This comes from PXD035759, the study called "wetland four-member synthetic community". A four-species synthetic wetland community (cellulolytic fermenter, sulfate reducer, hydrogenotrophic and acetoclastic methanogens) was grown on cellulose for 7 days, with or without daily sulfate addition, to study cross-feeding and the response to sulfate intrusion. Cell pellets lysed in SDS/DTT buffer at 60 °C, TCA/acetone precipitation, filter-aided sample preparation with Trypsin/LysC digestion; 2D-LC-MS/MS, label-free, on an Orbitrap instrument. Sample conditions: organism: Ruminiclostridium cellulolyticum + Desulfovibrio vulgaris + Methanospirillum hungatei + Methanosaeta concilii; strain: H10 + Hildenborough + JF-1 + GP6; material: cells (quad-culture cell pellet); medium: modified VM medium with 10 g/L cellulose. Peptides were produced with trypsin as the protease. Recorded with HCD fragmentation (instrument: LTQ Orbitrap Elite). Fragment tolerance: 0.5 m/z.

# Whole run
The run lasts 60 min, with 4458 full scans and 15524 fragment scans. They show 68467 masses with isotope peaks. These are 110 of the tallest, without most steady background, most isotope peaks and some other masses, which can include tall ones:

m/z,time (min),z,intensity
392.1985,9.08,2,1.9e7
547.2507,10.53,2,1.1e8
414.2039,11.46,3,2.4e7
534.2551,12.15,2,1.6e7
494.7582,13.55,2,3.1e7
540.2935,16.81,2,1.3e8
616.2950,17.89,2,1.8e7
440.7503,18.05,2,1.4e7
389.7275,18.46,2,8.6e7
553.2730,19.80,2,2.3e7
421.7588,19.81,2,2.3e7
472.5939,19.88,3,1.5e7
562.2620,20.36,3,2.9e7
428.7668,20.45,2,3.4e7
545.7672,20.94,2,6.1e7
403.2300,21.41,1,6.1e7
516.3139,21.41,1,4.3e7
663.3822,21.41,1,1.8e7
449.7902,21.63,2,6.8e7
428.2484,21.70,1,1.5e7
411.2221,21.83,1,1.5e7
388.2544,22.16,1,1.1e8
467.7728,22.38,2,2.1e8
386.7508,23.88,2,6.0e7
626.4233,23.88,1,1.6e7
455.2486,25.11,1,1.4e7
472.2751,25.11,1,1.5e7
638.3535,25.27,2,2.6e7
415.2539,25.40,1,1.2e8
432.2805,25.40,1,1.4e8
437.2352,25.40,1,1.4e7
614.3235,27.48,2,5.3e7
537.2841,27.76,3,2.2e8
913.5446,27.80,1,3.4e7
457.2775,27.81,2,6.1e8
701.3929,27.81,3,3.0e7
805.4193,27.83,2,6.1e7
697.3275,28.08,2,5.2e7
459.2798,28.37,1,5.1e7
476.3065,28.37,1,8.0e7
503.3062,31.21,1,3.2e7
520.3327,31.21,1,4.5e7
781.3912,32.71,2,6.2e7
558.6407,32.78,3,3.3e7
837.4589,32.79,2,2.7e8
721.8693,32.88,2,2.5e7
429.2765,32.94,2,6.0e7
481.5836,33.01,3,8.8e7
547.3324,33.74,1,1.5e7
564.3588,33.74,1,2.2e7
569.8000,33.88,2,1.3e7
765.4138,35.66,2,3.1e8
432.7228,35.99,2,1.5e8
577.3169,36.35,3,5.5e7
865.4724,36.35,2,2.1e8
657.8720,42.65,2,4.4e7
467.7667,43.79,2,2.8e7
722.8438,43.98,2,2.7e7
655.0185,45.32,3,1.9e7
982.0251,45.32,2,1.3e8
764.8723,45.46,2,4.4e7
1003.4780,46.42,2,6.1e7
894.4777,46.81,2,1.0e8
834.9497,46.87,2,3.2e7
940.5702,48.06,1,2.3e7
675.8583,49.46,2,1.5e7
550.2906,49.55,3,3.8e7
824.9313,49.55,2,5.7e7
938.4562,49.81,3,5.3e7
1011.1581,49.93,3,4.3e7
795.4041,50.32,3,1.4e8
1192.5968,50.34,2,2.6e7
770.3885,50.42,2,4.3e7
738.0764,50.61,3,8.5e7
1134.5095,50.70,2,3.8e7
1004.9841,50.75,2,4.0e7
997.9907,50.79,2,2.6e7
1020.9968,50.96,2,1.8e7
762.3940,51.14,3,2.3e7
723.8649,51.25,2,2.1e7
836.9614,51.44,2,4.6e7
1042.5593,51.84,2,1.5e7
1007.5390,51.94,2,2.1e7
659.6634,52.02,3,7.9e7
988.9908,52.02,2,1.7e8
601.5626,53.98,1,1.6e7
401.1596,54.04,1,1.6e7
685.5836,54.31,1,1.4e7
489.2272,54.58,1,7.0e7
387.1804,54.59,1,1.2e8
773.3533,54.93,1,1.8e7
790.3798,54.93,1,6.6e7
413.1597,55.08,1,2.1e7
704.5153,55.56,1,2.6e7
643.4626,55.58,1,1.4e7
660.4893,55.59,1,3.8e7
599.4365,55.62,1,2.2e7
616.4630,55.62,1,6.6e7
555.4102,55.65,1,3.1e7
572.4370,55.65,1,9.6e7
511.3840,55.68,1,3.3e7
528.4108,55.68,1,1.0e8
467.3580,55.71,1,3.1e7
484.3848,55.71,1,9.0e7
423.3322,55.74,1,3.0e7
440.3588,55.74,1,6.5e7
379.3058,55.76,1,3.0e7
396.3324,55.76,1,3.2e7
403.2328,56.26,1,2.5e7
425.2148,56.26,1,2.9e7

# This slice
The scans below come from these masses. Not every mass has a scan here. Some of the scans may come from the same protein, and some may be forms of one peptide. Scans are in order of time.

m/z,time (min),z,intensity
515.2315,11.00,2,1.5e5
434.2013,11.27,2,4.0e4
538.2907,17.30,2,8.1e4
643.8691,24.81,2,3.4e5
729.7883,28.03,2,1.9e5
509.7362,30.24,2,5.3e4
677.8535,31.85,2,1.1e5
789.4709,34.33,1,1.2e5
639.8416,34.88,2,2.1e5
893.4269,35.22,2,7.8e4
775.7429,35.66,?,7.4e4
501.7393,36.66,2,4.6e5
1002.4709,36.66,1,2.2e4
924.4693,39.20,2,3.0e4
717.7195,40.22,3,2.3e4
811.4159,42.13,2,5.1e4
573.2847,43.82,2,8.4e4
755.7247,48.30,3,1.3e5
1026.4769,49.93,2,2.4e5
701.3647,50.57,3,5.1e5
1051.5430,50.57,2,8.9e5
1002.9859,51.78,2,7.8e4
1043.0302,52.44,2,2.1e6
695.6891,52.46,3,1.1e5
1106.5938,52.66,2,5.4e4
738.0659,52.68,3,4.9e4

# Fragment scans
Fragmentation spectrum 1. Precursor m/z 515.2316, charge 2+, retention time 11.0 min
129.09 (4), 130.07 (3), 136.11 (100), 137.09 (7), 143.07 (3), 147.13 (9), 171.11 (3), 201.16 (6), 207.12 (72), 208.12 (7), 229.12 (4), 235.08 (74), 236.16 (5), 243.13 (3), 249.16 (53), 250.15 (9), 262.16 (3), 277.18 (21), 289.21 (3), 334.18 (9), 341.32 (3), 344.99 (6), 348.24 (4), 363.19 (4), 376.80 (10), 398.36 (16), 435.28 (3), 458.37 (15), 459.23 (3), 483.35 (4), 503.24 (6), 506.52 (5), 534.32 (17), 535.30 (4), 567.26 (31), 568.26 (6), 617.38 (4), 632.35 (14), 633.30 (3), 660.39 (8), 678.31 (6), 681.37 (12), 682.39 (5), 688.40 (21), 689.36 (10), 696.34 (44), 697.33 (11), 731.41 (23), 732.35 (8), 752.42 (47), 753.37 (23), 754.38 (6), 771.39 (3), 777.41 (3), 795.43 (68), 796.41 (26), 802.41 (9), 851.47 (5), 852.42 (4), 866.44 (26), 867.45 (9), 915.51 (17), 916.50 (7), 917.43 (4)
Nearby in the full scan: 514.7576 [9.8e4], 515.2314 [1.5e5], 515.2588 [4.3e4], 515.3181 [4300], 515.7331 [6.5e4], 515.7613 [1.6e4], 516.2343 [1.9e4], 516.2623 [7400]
Explained peaks: 129.09 = y1-18; 147.13 = y1; 207.12 = a2; 235.08 = b2; 262.16 = y2; 334.18 = b3; 363.19 = y3; 398.36 = y7(2+); 435.28 = a4; 567.26 = y5; 568.26 = y5+i; 678.31 = y6-18; 696.34 = y6; 697.33 = y6+i; 777.41 = y7-18; 795.43 = y7; 796.41 = y7+i; 866.44 = y8; 867.45 = y8+i
Possible peptides:
#1 YAVEGM[Oxidation]TDK: 99%

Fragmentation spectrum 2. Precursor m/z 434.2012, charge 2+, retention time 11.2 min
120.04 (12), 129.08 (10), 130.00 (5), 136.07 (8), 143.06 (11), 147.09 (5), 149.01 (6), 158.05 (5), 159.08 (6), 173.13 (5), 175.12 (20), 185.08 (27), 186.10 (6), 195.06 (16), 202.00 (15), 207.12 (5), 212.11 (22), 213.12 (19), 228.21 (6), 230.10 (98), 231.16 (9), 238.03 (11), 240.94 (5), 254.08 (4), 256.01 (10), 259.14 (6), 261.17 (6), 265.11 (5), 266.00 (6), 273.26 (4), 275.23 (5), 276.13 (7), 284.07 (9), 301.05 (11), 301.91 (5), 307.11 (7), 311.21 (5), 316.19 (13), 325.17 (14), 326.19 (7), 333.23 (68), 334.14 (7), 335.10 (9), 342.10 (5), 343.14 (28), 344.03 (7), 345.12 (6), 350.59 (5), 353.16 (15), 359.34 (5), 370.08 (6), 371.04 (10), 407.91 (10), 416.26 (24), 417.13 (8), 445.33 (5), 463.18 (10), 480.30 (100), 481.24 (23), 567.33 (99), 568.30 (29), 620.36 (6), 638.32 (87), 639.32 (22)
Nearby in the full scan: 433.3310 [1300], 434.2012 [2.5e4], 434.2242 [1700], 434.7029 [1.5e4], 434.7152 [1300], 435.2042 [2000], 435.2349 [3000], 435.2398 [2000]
Explained peaks: 120.04 = immonium F; 175.12 = y1; 202.00 = a2; 212.11 = b2-18; 230.10 = b2; 259.14 = y2-17; 276.13 = y2; 284.07 = b3-17; 301.05 = b3; 316.19 = y3-17; 333.23 = y3; 370.08 = b4-18; 371.04 = b4-17; 480.30 = y4; 481.24 = y4+i; 567.33 = y5; 568.30 = y5+i; 620.36 = y6-18; 638.32 = y6; 639.32 = y6+i
Possible peptides:
#1 DNASFGTR: 99%

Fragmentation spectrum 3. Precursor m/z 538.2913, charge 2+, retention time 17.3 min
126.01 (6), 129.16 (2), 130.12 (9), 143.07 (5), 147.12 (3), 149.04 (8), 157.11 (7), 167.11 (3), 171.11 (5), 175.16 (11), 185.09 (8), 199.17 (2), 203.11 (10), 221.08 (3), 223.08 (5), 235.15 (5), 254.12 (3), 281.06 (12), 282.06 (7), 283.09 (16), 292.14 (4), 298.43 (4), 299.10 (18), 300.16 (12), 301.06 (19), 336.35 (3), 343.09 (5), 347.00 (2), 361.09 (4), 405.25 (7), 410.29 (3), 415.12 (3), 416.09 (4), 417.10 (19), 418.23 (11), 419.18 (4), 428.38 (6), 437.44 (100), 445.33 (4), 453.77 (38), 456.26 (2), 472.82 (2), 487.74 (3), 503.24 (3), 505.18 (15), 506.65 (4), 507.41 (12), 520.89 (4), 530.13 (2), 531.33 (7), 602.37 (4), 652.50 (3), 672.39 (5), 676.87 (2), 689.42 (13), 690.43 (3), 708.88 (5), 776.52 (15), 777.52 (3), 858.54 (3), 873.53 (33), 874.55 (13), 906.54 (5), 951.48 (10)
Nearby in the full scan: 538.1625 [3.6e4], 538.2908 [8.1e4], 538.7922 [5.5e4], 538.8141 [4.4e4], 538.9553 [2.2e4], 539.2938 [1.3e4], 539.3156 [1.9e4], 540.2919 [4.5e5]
Explained peaks: 157.11 = y1-18; 175.16 = y1 or a2; 185.09 = b2-18; 203.11 = b2; 300.16 = b3; 418.23 = y4; 437.44 = y9(2+); 456.26 = b5-18; 487.74 = y10(2+); 531.33 = y5; 602.37 = y6; 672.39 = y7-17; 689.42 = y7; 690.43 = y7+i; 776.52 = y8; 777.52 = y8+i; 873.53 = y9; 874.55 = y9+i
Possible peptides:
#1 TTPSSALGSVR: 99%

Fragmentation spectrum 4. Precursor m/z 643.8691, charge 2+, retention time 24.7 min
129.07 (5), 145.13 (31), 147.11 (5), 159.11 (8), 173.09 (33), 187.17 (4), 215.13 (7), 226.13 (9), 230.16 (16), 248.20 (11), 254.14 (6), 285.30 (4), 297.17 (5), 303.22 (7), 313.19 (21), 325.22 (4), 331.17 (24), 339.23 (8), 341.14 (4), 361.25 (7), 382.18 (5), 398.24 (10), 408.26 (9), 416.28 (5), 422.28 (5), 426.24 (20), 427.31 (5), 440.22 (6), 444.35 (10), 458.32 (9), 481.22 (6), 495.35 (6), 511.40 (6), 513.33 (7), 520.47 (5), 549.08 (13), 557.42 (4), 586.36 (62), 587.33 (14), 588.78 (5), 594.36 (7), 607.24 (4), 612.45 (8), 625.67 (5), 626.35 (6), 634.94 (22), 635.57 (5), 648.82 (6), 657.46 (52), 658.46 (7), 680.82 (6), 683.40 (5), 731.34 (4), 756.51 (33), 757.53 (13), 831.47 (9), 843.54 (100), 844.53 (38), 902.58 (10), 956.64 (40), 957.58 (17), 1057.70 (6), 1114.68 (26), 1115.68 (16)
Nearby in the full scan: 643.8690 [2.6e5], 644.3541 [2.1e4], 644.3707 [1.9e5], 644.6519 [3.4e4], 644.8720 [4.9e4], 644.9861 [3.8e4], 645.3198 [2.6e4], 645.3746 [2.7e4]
Explained peaks: 129.07 = y1-18; 145.13 = a2; 147.11 = y1; 173.09 = b2; 230.16 = b3; 248.20 = y2; 303.22 = a4; 313.19 = b4-18; 331.17 = b4; 361.25 = y3; 416.28 = a5; 422.28 = y8(2+); 426.24 = b5-18; 444.35 = b5; 513.33 = b6-18; 549.08 = y11-18(2+); 586.36 = y5; 587.33 = y5+i; 612.45 = b7-18; 634.94 = parent-18(2+); 657.46 = y6; 658.46 = y6+i; 683.40 = b8-18; 756.51 = y7; 757.53 = y7+i; 843.54 = y8; 844.53 = y8+i; 956.64 = y9; 957.58 = y9+i; 1057.70 = y10; 1114.68 = y11; 1115.68 = y11+i
Possible peptides:
#1 TAGTLSVAPQITK: 99%

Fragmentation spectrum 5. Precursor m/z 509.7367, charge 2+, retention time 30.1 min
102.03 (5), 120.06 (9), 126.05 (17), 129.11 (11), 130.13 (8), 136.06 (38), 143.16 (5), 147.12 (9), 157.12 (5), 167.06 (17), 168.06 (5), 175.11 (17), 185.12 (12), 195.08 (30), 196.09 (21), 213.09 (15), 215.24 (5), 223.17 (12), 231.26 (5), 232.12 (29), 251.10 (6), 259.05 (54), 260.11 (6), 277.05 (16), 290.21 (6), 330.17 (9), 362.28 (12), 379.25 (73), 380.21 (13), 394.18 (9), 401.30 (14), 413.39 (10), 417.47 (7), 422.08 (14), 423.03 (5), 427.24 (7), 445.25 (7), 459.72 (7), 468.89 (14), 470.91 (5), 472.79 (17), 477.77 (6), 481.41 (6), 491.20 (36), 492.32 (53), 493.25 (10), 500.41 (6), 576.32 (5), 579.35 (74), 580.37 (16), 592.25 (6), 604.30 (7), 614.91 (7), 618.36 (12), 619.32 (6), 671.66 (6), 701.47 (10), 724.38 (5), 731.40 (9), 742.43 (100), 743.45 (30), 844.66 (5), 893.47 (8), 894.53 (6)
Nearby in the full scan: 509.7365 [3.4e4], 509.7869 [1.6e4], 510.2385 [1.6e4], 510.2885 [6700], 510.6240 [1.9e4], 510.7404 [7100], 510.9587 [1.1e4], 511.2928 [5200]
Explained peaks: 102.03 = a1; 120.06 = immonium F; 136.06 = immonium Y; 157.12 = y1-18; 175.11 = y1; 232.12 = y2; 259.05 = b2-18; 277.05 = b2; 290.21 = y5(2+); 362.28 = y3-17; 379.25 = y3; 380.21 = y3+i; 422.08 = b3-18; 423.03 = b3-18+i; 445.25 = y7(2+); 492.32 = y4; 493.25 = y4+i; 579.35 = y5; 580.37 = y5+i; 724.38 = y6-18; 742.43 = y6; 743.45 = y6+i
Possible peptides:
#1 EM[Oxidation]YSIFGR: 99%

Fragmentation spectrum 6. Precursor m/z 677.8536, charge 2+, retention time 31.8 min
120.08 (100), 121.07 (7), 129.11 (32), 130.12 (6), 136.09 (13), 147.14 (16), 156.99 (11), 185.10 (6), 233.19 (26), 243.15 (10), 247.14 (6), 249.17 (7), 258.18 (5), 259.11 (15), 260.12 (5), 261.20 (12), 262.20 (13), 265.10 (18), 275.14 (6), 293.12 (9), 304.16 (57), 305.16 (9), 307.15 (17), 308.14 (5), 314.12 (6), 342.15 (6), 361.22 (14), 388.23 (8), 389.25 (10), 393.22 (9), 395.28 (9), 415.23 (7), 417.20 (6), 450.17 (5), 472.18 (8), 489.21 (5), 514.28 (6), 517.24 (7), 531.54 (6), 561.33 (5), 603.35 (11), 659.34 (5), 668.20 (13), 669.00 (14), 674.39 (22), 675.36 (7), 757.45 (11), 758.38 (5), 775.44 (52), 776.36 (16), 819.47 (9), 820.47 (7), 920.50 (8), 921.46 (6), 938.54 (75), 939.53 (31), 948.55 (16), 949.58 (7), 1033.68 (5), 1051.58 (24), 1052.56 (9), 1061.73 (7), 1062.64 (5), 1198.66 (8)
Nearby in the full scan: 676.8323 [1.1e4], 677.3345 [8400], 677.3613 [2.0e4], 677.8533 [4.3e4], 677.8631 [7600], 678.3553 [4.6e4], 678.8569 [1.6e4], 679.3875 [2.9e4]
Explained peaks: 120.08 = immonium F; 129.11 = a2; 136.09 = immonium Y; 147.14 = y1; 156.99 = b2; 262.20 = y2; 304.16 = b3; 361.22 = y3; 388.23 = y7(2+); 389.25 = a4; 417.20 = b4; 472.18 = y4-17; 489.21 = y4; 603.35 = y5; 669.00 = parent-18(2+); 674.39 = y6; 675.36 = y6+i; 757.45 = y7-18; 775.44 = y7; 776.36 = y7+i; 920.50 = y8-18; 938.54 = y8; 939.53 = y8+i; 1033.68 = y9-18; 1051.58 = y9; 1052.56 = y9+i; 1198.66 = y10
Possible peptides:
#1 GVFLYTANQVDK: 99%

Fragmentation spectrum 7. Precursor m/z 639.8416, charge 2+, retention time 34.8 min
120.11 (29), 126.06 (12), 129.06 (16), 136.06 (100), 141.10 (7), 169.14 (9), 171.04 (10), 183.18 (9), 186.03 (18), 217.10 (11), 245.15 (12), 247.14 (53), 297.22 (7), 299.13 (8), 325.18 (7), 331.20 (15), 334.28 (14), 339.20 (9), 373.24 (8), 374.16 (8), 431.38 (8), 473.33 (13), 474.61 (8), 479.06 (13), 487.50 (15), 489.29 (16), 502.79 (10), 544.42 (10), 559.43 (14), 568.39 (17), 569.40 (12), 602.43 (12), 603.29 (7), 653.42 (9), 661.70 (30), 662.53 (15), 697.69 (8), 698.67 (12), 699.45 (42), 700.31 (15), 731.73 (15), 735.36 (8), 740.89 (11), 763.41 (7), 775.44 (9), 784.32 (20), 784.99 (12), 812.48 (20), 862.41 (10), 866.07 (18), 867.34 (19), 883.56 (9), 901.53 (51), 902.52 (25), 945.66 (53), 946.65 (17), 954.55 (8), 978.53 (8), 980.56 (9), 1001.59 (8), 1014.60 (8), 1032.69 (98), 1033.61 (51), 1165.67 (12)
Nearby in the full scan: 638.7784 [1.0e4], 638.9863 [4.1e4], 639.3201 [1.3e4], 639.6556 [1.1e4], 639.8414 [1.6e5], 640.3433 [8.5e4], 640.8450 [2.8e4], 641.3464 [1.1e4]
Explained peaks: 136.06 = immonium Y; 171.04 = b2; 247.14 = y2; 334.28 = b3; 431.38 = b4; 473.33 = y9(2+); 544.42 = b5; 735.36 = y7; 812.48 = b8-18; 883.56 = b9-18; 901.53 = b9; 902.52 = b9+i; 945.66 = y9; 946.65 = y9+i; 1014.60 = b10-18; 1032.69 = b10; 1033.61 = b10+i; 1165.67 = y11
Possible peptides:
#1 IGYPIKGTAMID: 99%

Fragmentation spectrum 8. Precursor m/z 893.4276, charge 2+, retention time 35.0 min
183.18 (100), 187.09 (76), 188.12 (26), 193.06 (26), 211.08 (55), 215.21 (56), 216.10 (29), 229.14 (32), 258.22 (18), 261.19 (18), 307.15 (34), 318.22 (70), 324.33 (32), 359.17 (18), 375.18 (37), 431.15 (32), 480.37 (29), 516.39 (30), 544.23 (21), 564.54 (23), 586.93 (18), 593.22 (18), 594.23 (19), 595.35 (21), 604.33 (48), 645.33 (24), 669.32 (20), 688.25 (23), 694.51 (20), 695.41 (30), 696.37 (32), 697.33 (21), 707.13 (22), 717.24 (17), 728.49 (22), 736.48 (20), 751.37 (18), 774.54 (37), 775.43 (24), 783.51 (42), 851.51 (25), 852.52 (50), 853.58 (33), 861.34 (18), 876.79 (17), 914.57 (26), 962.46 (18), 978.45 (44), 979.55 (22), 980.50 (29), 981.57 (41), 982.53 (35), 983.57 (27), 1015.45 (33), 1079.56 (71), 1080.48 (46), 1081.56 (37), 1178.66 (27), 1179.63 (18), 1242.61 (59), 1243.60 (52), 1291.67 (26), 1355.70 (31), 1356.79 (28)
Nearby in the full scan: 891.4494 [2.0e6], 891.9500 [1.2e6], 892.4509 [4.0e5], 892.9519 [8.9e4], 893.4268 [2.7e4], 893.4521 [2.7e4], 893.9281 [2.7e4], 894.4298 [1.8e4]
Explained peaks: 193.06 = a2; 261.19 = y3; 318.22 = b3; 375.18 = y4; 431.15 = b4; 516.39 = a5; 544.23 = b5; 604.33 = y6; 669.32 = y13-18(2+); 774.54 = y8; 783.51 = y15(2+); 978.45 = y10; 979.55 = y10+i; 1079.56 = y11; 1080.48 = y11+i; 1242.61 = y12; 1243.60 = y12+i; 1355.70 = y13; 1356.79 = y13+i
Possible peptides:
#1 GYPILYTGM[Oxidation]GINDNGGK: 99%

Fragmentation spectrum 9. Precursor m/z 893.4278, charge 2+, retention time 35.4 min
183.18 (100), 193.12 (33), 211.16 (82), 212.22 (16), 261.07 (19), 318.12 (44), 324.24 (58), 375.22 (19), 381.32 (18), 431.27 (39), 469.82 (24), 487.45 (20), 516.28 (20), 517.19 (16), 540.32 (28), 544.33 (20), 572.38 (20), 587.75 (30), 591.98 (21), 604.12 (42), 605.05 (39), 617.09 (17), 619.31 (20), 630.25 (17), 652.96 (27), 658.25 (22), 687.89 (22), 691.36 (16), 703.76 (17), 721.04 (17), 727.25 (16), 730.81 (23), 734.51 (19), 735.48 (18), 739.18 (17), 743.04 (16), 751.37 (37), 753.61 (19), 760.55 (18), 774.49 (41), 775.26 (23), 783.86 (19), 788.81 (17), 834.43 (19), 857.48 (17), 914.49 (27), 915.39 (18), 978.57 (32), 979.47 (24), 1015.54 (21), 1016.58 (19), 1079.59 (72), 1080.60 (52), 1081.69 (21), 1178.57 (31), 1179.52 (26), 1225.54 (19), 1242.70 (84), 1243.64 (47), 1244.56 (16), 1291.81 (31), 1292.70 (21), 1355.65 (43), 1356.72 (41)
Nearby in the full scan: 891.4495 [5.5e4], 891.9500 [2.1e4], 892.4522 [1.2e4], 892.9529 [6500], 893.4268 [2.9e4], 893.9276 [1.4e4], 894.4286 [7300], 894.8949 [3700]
The same precursor as scan 8 and at about the same time. Shared peaks include that scan's y3, y4, y6, y8, y10, y11, y12 and y13.
Explained peaks: 193.12 = a2; 261.07 = y3; 318.12 = b3; 375.22 = y4; 431.27 = b4; 516.28 = a5; 540.32 = y11(2+); 544.33 = b5; 604.12 = y6; 774.49 = y8; 978.57 = y10; 979.47 = y10+i; 1079.59 = y11; 1080.60 = y11+i; 1225.54 = y12-17; 1242.70 = y12; 1243.64 = y12+i; 1355.65 = y13; 1356.72 = y13+i
Possible peptides:
#1 GYPILYTGM[Oxidation]GINDNGGK: 99%

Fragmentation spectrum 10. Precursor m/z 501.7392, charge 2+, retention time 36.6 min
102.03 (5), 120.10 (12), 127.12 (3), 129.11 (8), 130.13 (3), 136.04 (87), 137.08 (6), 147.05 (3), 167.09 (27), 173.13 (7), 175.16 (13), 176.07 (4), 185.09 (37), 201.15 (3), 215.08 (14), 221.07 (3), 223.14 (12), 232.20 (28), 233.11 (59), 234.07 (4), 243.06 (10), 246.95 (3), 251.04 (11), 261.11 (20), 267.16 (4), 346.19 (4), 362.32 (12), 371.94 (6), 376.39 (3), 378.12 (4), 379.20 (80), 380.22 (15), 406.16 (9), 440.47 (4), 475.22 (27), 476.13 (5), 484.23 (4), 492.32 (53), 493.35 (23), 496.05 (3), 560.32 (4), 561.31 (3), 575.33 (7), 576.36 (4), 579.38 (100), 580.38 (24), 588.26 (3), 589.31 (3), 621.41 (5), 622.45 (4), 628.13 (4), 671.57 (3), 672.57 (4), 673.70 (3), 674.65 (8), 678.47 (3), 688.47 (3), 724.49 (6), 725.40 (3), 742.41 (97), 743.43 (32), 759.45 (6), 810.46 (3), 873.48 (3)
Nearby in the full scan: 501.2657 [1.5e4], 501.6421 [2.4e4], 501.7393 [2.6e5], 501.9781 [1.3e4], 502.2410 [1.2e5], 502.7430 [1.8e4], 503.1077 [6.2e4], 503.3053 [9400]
Compared with scan 5, this peptide measures about 16.00 Da lighter. The peaks in common include that scan's y1, y2, y3, y4, y5 and y6. Shifted by that mass: scan 5's b2 to 261.11.
Explained peaks: 102.03 = a1; 120.10 = immonium F; 136.04 = immonium Y; 175.16 = y1; 215.08 = y2-17; 232.20 = y2; 233.11 = a2; 243.06 = b2-18; 261.11 = b2; 379.20 = y3; 380.22 = y3+i; 406.16 = b3-18; 475.22 = y4-17; 476.13 = y4-17+i; 492.32 = y4; 493.35 = y4+i; 579.38 = y5; 580.38 = y5+i; 724.49 = y6-18; 742.41 = y6; 743.43 = y6+i; 810.46 = b7-18; 873.48 = y7
Possible peptides:
#1 EMYSIFGR: 99%

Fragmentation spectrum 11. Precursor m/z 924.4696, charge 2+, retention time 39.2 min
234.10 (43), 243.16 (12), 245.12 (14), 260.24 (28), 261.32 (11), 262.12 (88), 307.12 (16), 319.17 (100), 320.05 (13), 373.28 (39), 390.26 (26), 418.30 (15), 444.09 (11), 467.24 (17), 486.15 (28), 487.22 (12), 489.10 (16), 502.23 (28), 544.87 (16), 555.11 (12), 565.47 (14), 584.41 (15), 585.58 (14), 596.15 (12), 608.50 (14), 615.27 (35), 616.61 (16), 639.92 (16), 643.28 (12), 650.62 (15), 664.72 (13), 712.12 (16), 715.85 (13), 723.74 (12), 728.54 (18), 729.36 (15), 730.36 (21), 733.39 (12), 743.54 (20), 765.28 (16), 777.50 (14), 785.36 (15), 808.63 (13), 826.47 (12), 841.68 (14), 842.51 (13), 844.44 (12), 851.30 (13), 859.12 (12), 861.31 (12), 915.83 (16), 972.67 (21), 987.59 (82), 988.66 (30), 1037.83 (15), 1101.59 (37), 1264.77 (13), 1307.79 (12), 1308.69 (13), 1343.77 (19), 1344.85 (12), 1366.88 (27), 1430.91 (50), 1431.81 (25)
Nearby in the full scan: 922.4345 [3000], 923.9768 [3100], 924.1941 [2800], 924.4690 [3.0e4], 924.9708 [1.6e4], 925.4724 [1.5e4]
Explained peaks: 234.10 = a2; 243.16 = y2-17; 245.12 = b2-17; 260.24 = y2; 262.12 = b2; 319.17 = b3; 373.28 = y3; 390.26 = a4; 418.30 = b4; 502.23 = y4; 615.27 = y10(2+) or y5; 715.85 = y12(2+); 730.36 = b7-17; 743.54 = y6; 844.44 = b8-17; 861.31 = b8; 987.59 = y8; 988.66 = y8+i; 1101.59 = y9; 1343.77 = y11; 1344.85 = y11+i; 1430.91 = y12; 1431.81 = y12+i
Possible peptides:
#1 NFGVSNQNPM[Oxidation]QIELLK: 99%

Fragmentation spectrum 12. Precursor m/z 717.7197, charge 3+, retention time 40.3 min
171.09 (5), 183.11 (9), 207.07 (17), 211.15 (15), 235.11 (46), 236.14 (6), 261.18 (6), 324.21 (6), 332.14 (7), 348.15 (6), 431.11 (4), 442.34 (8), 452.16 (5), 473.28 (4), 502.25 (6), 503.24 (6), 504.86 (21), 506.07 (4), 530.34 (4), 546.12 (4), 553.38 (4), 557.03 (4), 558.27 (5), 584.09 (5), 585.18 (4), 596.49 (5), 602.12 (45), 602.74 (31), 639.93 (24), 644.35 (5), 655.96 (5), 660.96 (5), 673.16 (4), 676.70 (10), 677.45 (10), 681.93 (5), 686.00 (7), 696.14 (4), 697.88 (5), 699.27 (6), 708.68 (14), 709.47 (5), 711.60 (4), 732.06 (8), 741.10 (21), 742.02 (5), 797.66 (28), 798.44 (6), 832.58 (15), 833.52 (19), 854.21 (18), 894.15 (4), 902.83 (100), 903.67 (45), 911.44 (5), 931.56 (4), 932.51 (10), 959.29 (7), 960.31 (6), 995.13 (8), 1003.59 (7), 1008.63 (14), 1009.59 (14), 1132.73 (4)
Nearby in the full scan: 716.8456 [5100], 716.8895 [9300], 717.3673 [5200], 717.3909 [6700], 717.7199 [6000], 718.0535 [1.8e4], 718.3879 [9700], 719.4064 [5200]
Explained peaks: 207.07 = a2; 235.11 = b2; 348.15 = b3; 442.34 = y4; 504.86 = y9(2+); 558.27 = b5; 584.09 = y11(2+); 602.12 = y17(3+); 676.70 = y13(2+); 741.10 = y14(2+); 797.66 = y15(2+); 854.21 = y16(2+); 902.83 = y17(2+); 911.44 = y8; 959.29 = y18(2+); 1008.63 = y9
Possible peptides:
#1 YALPLIQGESAPPKEDGLPR: 99%

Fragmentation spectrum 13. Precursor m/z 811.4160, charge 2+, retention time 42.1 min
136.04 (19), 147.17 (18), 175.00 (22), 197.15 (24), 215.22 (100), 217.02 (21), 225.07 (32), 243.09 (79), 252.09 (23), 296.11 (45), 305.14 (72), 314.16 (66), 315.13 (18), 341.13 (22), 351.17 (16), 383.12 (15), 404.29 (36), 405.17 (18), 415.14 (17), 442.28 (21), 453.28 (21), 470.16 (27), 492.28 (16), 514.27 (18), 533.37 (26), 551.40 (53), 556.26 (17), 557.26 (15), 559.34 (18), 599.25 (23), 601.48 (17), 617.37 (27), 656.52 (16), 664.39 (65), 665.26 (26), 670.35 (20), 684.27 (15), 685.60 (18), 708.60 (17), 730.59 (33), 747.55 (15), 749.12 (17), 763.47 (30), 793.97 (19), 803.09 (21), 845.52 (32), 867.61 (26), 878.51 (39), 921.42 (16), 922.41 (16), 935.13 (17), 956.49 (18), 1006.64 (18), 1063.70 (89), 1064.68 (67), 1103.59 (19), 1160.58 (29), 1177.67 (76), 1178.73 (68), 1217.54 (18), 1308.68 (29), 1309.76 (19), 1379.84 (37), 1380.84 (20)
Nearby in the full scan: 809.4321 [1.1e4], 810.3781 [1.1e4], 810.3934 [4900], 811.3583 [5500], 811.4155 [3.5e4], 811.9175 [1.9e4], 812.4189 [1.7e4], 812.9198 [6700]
Explained peaks: 147.17 = y1; 215.22 = a2; 225.07 = b2-18; 243.09 = b2; 296.11 = b3-18; 305.14 = y3; 314.16 = b3; 404.29 = y4; 533.37 = y5-18; 551.40 = y5; 559.34 = b5; 599.25 = b6-17; 664.39 = y6; 665.26 = y6+i; 763.47 = y7; 878.51 = y8; 1006.64 = y9; 1063.70 = y10; 1064.68 = y10+i; 1160.58 = y11-17; 1177.67 = y11; 1178.73 = y11+i; 1308.68 = y12; 1309.76 = y12+i; 1379.84 = y13; 1380.84 = y13+i
Possible peptides:
#1 EIAMNGQDVLFVGTK: 99%

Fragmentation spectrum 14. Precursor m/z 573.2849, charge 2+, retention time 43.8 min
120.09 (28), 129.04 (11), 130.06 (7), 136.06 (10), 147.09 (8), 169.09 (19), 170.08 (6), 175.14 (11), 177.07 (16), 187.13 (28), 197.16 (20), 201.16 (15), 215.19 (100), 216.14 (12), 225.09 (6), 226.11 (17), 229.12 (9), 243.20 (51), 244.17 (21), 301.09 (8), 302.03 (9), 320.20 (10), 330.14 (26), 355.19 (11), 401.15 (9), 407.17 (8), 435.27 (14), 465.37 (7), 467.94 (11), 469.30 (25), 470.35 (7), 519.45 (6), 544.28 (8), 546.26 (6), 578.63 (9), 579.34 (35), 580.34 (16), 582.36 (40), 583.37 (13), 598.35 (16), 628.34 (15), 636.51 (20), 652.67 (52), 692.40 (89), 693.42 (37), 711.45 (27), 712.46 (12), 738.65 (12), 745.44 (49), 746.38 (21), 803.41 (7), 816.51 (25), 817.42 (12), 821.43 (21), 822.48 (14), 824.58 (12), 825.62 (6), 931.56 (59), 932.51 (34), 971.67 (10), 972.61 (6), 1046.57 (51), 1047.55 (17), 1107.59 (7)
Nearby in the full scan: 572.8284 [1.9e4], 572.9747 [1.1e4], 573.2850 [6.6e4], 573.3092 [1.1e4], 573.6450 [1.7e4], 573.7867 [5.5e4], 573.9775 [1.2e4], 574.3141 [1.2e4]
Explained peaks: 120.09 = immonium F; 136.06 = immonium Y; 175.14 = y1; 187.13 = a2; 197.16 = b2-18; 215.19 = b2; 330.14 = b3; 401.15 = b4; 435.27 = y3; 546.26 = b5-18; 582.36 = y4; 583.37 = y4+i; 711.45 = b6; 712.46 = b6+i; 745.44 = y5; 746.38 = y5+i; 816.51 = y6; 817.42 = y6+i; 931.56 = y7; 932.51 = y7+i; 1046.57 = y8; 1047.55 = y8+i
Possible peptides:
#1 VDDAYFFIR: 99%

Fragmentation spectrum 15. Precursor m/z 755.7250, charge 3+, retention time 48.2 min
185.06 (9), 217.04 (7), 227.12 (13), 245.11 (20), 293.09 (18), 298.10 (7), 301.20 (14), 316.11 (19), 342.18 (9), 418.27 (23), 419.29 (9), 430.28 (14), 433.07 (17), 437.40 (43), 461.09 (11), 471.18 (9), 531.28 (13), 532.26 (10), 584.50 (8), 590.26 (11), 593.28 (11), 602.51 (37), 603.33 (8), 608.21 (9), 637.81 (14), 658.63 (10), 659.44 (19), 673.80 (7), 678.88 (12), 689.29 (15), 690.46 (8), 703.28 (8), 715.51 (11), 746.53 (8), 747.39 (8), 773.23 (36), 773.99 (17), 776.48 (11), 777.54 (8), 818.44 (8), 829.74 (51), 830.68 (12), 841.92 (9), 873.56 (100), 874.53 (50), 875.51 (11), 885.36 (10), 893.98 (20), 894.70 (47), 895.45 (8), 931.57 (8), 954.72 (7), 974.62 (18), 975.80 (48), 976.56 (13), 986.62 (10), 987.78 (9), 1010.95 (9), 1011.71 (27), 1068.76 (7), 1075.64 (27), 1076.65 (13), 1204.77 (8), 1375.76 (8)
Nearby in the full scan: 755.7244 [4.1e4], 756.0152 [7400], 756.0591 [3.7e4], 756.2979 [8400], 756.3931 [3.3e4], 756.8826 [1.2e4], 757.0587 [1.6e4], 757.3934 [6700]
Against scan 3, the neutral mass is about 1189.59 Da heavier. Shared peaks include that scan's y4, y5, y7, y8, y9 and y9(2+).
Explained peaks: 217.04 = a2; 227.12 = b2-18; 245.11 = b2; 298.10 = b3-18; 316.11 = b3; 418.27 = y4; 419.29 = y4+i; 437.40 = y9(2+); 531.28 = y5; 584.50 = y6-18; 590.26 = b5-18; 602.51 = y12(2+) or y6; 608.21 = b5; 637.81 = b11-17(2+) or b11-18(2+); 689.29 = y7; 690.46 = y7+i; 703.28 = b6-18; 715.51 = y14(2+); 773.23 = y15(2+); 776.48 = y8; 818.44 = b7-18; 829.74 = y16(2+); 873.56 = y9; 874.53 = y9+i; 893.98 = y17(2+); 931.57 = b8-18; 974.62 = y10; 975.80 = y18(2+); 1010.95 = y19(2+); 1068.76 = y20(2+); 1075.64 = y11; 1076.65 = y11+i; 1375.76 = b12-17
Possible peptides:
#1 EDAYELDLLKTTPSSALGSVR: 99%

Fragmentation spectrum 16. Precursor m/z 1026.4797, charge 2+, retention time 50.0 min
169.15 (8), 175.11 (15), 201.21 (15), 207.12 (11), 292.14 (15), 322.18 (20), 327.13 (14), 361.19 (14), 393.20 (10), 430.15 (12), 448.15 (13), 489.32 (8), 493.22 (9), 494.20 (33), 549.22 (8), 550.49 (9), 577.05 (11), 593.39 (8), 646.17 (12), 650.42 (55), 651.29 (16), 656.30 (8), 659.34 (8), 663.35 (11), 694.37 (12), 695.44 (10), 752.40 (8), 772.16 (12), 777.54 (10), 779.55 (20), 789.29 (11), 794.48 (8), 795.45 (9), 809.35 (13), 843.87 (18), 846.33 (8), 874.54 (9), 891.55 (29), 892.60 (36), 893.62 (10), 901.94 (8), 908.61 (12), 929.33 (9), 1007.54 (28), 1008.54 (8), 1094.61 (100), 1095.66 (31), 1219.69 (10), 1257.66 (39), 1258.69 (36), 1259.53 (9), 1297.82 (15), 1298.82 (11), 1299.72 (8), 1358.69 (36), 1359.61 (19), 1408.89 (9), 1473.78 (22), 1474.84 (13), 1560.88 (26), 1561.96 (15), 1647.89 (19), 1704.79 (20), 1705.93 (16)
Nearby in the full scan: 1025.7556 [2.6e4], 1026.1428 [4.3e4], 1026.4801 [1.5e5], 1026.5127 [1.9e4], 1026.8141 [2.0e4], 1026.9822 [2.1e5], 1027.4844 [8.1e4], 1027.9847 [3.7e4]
Explained peaks: 175.11 = y1; 201.21 = b2; 322.18 = y2; 393.20 = y3; 494.20 = y4; 593.39 = y5; 650.42 = y6; 651.29 = y6+i; 694.37 = b7; 777.54 = b8-18; 779.55 = y7; 795.45 = b8; 874.54 = y8-18; 892.60 = y8; 893.62 = y8+i; 1007.54 = y9; 1008.54 = y9+i; 1094.61 = y10; 1095.66 = y10+i; 1257.66 = y11; 1258.69 = y11+i; 1358.69 = y12; 1359.61 = y12+i; 1473.78 = y13; 1474.84 = y13+i; 1560.88 = y14; 1561.96 = y14+i; 1647.89 = y15; 1704.79 = y16; 1705.93 = y16+i
Possible peptides:
#1 ISFGSSDTYSDLEGVTAFR: 99%

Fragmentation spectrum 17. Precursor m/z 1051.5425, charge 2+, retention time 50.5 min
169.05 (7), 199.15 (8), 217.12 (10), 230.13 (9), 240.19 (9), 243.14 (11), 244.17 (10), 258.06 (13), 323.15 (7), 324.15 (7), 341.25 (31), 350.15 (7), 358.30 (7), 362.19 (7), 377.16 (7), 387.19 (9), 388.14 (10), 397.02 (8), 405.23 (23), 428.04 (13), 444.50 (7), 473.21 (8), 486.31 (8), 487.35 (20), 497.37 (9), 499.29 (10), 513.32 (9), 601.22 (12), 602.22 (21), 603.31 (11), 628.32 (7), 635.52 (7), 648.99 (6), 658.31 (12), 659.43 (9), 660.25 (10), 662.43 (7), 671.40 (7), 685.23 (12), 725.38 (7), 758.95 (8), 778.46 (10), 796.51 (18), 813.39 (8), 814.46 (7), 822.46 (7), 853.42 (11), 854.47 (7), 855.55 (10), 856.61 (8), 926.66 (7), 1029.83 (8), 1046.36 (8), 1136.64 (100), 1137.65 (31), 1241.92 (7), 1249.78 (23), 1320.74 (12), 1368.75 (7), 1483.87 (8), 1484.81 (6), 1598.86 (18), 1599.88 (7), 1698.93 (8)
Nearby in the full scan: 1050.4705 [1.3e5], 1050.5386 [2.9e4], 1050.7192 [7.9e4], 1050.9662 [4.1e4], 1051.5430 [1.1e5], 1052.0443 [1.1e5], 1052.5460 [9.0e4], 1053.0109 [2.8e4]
Explained peaks: 230.13 = a2; 240.19 = b2-18; 244.17 = y2; 258.06 = b2; 323.15 = y3-18; 324.15 = y3-17; 341.25 = y3; 377.16 = a3; 387.19 = b3-18; 388.14 = b3-17; 405.23 = b3; 486.31 = b4-18; 487.35 = b4-17; 499.29 = y5; 601.22 = b5-18; 602.22 = b5-17; 603.31 = b5-17+i; 628.32 = y6; 685.23 = y7; 813.39 = y8; 853.42 = b7; 854.47 = b7+i; 1046.36 = b9-17; 1136.64 = y11; 1137.65 = y11+i; 1249.78 = y12; 1320.74 = y13; 1483.87 = y14; 1484.81 = y14+i; 1598.86 = y15; 1599.88 = y15+i
Possible peptides:
#1 QEFVDYALPLIQGESAPPK: 99%

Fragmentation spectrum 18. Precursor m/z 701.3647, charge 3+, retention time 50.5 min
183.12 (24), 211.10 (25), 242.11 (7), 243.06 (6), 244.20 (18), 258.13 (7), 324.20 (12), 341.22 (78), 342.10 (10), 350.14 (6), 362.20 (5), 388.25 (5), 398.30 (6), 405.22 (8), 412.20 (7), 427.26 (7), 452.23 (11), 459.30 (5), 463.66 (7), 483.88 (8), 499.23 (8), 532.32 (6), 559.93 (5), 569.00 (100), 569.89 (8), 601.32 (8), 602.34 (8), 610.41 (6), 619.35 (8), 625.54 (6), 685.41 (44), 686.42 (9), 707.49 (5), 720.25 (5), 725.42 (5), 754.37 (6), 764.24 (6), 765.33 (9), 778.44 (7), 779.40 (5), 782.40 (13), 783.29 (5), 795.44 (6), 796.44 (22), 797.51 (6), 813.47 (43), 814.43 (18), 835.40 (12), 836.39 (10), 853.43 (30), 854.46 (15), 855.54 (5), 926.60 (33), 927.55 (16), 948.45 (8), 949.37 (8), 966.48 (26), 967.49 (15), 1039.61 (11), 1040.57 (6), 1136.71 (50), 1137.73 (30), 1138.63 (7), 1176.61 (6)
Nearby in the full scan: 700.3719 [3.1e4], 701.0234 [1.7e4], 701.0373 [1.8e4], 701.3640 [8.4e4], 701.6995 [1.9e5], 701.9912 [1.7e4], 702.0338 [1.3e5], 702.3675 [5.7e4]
The same neutral mass as scan 17, in a different charge state and at about the same time. Recurring here: that scan's b3, b7, y2, y3, y5, y7, y8 and y11.
Explained peaks: 244.20 = y2; 258.13 = b2; 324.20 = y3-17; 341.22 = y3; 388.25 = b3-17; 405.22 = b3; 412.20 = y4; 499.23 = y5; 532.32 = b9(2+); 559.93 = y11-18(2+); 569.00 = y11(2+); 601.32 = b5-18; 602.34 = b5-17; 610.41 = y6-18; 619.35 = b5; 625.54 = y12(2+); 685.41 = y7; 686.42 = y7+i; 754.37 = a6; 765.33 = b6-17; 782.40 = b6; 783.29 = b6+i; 795.44 = y8-18; 796.44 = y8-17; 797.51 = y8-17+i; 813.47 = y8; 814.43 = y8+i; 835.40 = b7-18; 853.43 = b7; 854.46 = b7+i; 926.60 = y9; 927.55 = y9+i; 948.45 = b8-18; 966.48 = b8; 967.49 = b8+i; 1039.61 = y10; 1040.57 = y10+i; 1136.71 = y11; 1137.73 = y11+i; 1176.61 = b10
Possible peptides:
#1 QEFVDYALPLIQGESAPPK: 99%

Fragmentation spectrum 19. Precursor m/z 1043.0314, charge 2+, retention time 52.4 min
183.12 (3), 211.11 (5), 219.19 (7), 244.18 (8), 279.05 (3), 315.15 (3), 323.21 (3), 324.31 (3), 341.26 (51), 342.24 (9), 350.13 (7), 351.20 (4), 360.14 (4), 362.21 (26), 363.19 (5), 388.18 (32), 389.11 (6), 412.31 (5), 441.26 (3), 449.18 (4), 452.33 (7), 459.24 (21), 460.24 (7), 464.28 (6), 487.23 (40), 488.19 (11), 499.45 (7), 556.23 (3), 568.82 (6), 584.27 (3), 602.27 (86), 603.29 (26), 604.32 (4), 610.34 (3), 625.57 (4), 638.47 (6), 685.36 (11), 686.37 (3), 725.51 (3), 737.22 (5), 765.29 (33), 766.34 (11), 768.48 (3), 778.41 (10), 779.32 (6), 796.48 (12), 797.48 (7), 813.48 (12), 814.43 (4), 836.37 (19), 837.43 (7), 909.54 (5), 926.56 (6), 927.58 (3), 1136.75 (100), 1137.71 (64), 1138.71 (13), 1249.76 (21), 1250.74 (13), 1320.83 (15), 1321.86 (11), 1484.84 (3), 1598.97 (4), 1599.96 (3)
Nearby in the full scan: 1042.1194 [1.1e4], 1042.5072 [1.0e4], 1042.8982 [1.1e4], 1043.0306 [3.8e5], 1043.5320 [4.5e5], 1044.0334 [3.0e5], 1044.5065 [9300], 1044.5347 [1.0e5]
Relative to scan 17, the neutral mass is about 17.02 Da lighter. Shared peaks include scan 17's y3, y5, y7, y8, y11, y12, y13 and y15. Shifted by that mass: that scan's b3 to 388.18, b7 to 836.37.
Explained peaks: 244.18 = y2; 323.21 = y3-18; 341.26 = y3; 360.14 = a3; 388.18 = b3; 389.11 = b3+i; 412.31 = y4; 459.24 = a4; 487.23 = b4; 488.19 = b4+i; 499.45 = y5; 568.82 = y11(2+); 584.27 = b5-18; 602.27 = b5; 603.29 = b5+i; 610.34 = y6-18; 625.57 = y12(2+); 685.36 = y7; 686.37 = y7+i; 765.29 = b6; 766.34 = b6+i; 796.48 = y8-17; 797.48 = y8-17+i; 813.48 = y8; 814.43 = y8+i; 836.37 = b7; 837.43 = b7+i; 909.54 = y9-17; 926.56 = y9; 927.58 = y9+i; 1136.75 = y11; 1137.71 = y11+i; 1249.76 = y12; 1250.74 = y12+i; 1320.83 = y13; 1321.86 = y13+i; 1598.97 = y15; 1599.96 = y15+i
Possible peptides:
#1 [Gln->pyro-Glu]-QEFVDYALPLIQGESAPPK: 99%

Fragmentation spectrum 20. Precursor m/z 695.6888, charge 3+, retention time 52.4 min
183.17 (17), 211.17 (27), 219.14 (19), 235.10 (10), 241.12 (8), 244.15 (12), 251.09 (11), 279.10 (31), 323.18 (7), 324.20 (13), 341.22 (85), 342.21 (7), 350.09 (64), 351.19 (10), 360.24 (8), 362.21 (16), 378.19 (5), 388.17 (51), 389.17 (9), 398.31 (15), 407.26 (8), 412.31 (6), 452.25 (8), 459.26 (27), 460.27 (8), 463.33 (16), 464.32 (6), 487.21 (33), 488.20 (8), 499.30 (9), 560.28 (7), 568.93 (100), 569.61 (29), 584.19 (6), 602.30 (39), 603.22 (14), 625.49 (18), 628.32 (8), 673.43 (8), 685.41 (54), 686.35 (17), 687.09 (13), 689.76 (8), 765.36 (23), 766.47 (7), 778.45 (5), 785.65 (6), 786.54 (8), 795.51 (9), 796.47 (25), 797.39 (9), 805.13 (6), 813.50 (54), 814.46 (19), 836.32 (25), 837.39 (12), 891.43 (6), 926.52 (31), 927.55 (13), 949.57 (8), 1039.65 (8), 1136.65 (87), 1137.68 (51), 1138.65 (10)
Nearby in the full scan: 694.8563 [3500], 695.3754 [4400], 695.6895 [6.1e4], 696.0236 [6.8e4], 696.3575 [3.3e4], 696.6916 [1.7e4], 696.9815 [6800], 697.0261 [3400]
Same neutral mass as scan 19, at another charge and at about the same time. Shared peaks include scan 19's y4, y5, y7, y8, y9, y11, y11(2+) and y12(2+).
Explained peaks: 241.12 = b2; 244.15 = y2; 323.18 = y3-18; 324.20 = y3-17; 341.22 = y3; 360.24 = a3; 388.17 = b3; 389.17 = b3+i; 407.26 = y8(2+); 412.31 = y4; 459.26 = a4; 487.21 = b4; 488.20 = b4+i; 499.30 = y5; 568.93 = y11(2+); 584.19 = b5-18; 602.30 = b5; 603.22 = b5+i; 625.49 = y12(2+); 628.32 = y6; 685.41 = y7; 686.35 = y7+i; 689.76 = parent-18(3+); 765.36 = b6; 766.47 = b6+i; 795.51 = y8-18; 796.47 = y8-17; 797.39 = y8-17+i; 813.50 = y8; 814.46 = y8+i; 836.32 = b7; 926.52 = y9; 927.55 = y9+i; 949.57 = b8; 1039.65 = y10; 1136.65 = y11; 1137.68 = y11+i
Possible peptides:
#1 [Gln->pyro-Glu]-QEFVDYALPLIQGESAPPK: 99%

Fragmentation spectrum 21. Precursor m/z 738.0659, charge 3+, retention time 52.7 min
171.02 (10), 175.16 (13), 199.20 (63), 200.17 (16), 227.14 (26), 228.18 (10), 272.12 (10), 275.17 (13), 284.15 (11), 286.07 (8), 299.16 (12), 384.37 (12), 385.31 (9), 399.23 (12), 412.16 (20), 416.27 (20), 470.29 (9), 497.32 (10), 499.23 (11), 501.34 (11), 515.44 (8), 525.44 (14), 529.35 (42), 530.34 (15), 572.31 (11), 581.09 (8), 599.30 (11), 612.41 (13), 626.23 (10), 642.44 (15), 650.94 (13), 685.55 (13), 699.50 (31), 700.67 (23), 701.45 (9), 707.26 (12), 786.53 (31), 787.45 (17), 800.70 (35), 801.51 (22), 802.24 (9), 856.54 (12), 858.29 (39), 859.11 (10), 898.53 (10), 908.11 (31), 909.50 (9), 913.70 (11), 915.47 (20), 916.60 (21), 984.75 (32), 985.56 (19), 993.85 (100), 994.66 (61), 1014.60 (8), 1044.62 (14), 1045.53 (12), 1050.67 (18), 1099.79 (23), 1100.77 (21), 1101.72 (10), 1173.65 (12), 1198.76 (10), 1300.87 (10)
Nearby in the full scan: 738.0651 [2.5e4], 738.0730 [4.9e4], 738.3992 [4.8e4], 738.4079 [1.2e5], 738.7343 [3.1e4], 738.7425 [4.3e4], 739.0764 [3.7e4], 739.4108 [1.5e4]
Explained peaks: 171.02 = b2; 175.16 = y1; 299.16 = b4; 399.23 = y3-17; 412.16 = b5; 416.27 = y3; 497.32 = a6; 525.44 = b6; 529.35 = y4; 530.34 = y4+i; 612.41 = b7; 642.44 = y5; 699.50 = y6; 786.53 = y7; 787.45 = y7+i; 800.70 = y14(2+); 915.47 = y8; 1044.62 = y9; 1045.53 = y9+i; 1173.65 = y10
Possible peptides:
#1 GLGALISNEALEEESGILQLR: 99%

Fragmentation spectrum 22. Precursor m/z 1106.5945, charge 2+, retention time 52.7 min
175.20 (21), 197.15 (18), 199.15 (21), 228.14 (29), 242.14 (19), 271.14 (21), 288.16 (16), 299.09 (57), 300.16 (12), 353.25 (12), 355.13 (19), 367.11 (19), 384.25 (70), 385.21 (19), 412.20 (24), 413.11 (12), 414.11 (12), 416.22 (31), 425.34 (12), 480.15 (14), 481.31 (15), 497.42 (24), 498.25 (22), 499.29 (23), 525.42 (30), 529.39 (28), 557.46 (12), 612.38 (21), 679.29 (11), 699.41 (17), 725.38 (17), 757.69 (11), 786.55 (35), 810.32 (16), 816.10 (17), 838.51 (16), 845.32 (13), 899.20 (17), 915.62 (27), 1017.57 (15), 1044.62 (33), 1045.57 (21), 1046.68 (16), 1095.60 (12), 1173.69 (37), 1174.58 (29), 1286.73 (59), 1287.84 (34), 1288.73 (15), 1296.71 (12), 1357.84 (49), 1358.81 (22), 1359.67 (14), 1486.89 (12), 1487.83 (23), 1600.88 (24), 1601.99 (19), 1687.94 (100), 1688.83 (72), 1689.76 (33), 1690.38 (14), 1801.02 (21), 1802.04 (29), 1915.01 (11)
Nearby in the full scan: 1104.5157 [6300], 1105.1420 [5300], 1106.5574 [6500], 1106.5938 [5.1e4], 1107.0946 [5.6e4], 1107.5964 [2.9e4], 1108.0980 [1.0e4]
Same neutral mass as scan 21, at another charge and at about the same time. The peaks in common include that scan's y1, y3, y4, y6, y7, y8, y9 and y10.
Explained peaks: 175.20 = y1; 228.14 = b3; 271.14 = a4 or y2-17; 288.16 = y2; 299.09 = b4; 384.25 = a5; 412.20 = b5; 416.22 = y3; 497.42 = a6; 525.42 = b6; 529.39 = y4; 612.38 = b7; 699.41 = y6; 786.55 = y7; 838.51 = b9-17; 915.62 = y8; 1044.62 = y9; 1045.57 = y9+i; 1173.69 = y10; 1174.58 = y10+i; 1286.73 = y11; 1287.84 = y11+i; 1357.84 = y12; 1358.81 = y12+i; 1486.89 = y13; 1600.88 = y14; 1601.99 = y14+i; 1687.94 = y15; 1688.83 = y15+i; 1801.02 = y16; 1802.04 = y16+i
Possible peptides:
#1 GLGALISNEALEEESGILQLR: 99%

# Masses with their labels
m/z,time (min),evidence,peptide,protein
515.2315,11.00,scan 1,YAVEGM[Oxidation]TDK,pfp
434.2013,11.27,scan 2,DNASFGTR,Pyrrolo-quinoline quinone (B8I627)
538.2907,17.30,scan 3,TTPSSALGSVR,pfp
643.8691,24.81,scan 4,TAGTLSVAPQITK,Pyrrolo-quinoline quinone (B8I627)
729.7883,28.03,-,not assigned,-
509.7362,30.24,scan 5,EM[Oxidation]YSIFGR,Pyrrolo-quinoline quinone (B8I627)
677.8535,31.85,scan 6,GVFLYTANQVDK,Pyrrolo-quinoline quinone (B8I627)
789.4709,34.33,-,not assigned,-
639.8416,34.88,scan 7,IGYPIKGTAMID,Pyrrolo-quinoline quinone (B8I627)
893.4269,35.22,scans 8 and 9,GYPILYTGM[Oxidation]GINDNGGK,Pyrrolo-quinoline quinone (B8I627)
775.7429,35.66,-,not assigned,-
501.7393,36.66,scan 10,EMYSIFGR,Pyrrolo-quinoline quinone (B8I627)
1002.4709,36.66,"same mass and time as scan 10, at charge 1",EMYSIFGR,Pyrrolo-quinoline quinone (B8I627)
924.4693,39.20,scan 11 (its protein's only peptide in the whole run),NFGVSNQNPM[Oxidation]QIELLK,Aldo/keto reductase (B8I0V4) (rests on one peptide)
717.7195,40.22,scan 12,YALPLIQGESAPPKEDGLPR,pfp
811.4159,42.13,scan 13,EIAMNGQDVLFVGTK,rpsB
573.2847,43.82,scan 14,VDDAYFFIR,rpsB
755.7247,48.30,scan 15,EDAYELDLLKTTPSSALGSVR,pfp
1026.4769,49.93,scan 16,ISFGSSDTYSDLEGVTAFR,Pyrrolo-quinoline quinone (B8I627)
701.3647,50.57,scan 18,QEFVDYALPLIQGESAPPK,pfp
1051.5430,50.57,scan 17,QEFVDYALPLIQGESAPPK,pfp
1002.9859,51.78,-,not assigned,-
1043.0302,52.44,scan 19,[Gln->pyro-Glu]-QEFVDYALPLIQGESAPPK,pfp
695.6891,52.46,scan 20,[Gln->pyro-Glu]-QEFVDYALPLIQGESAPPK,pfp
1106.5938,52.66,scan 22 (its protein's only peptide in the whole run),GLGALISNEALEEESGILQLR,ParB-like partition protein (B8I3R9) (rests on one peptide)
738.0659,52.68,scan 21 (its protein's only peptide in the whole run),GLGALISNEALEEESGILQLR,ParB-like partition protein (B8I3R9) (rests on one peptide)

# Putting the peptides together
- Scans 1, 3, 12, 15, 17, 18, 19 and 20: 5 peptides of Pyrophosphate--fructose 6-phosphate 1-phosphotransferase (pfp, B8I4R1). These scans cover residues 61-81, 327-335 and 380-404 of its 415 residues.
- Scans 2, 4, 5, 6, 7, 8, 9, 10 and 16: 7 peptides of Pyrrolo-quinoline quinone (Ccel_2463, B8I627). These scans cover residues 136-154, 160-167, 255-266, 269-285, 301-308, 353-365 and 430-441 of its 604 residues.
- Scans 13 and 14: 2 peptides of Small ribosomal subunit protein uS2 (rpsB, B8I6D2). These scans cover residues 50-73 of its 252 residues.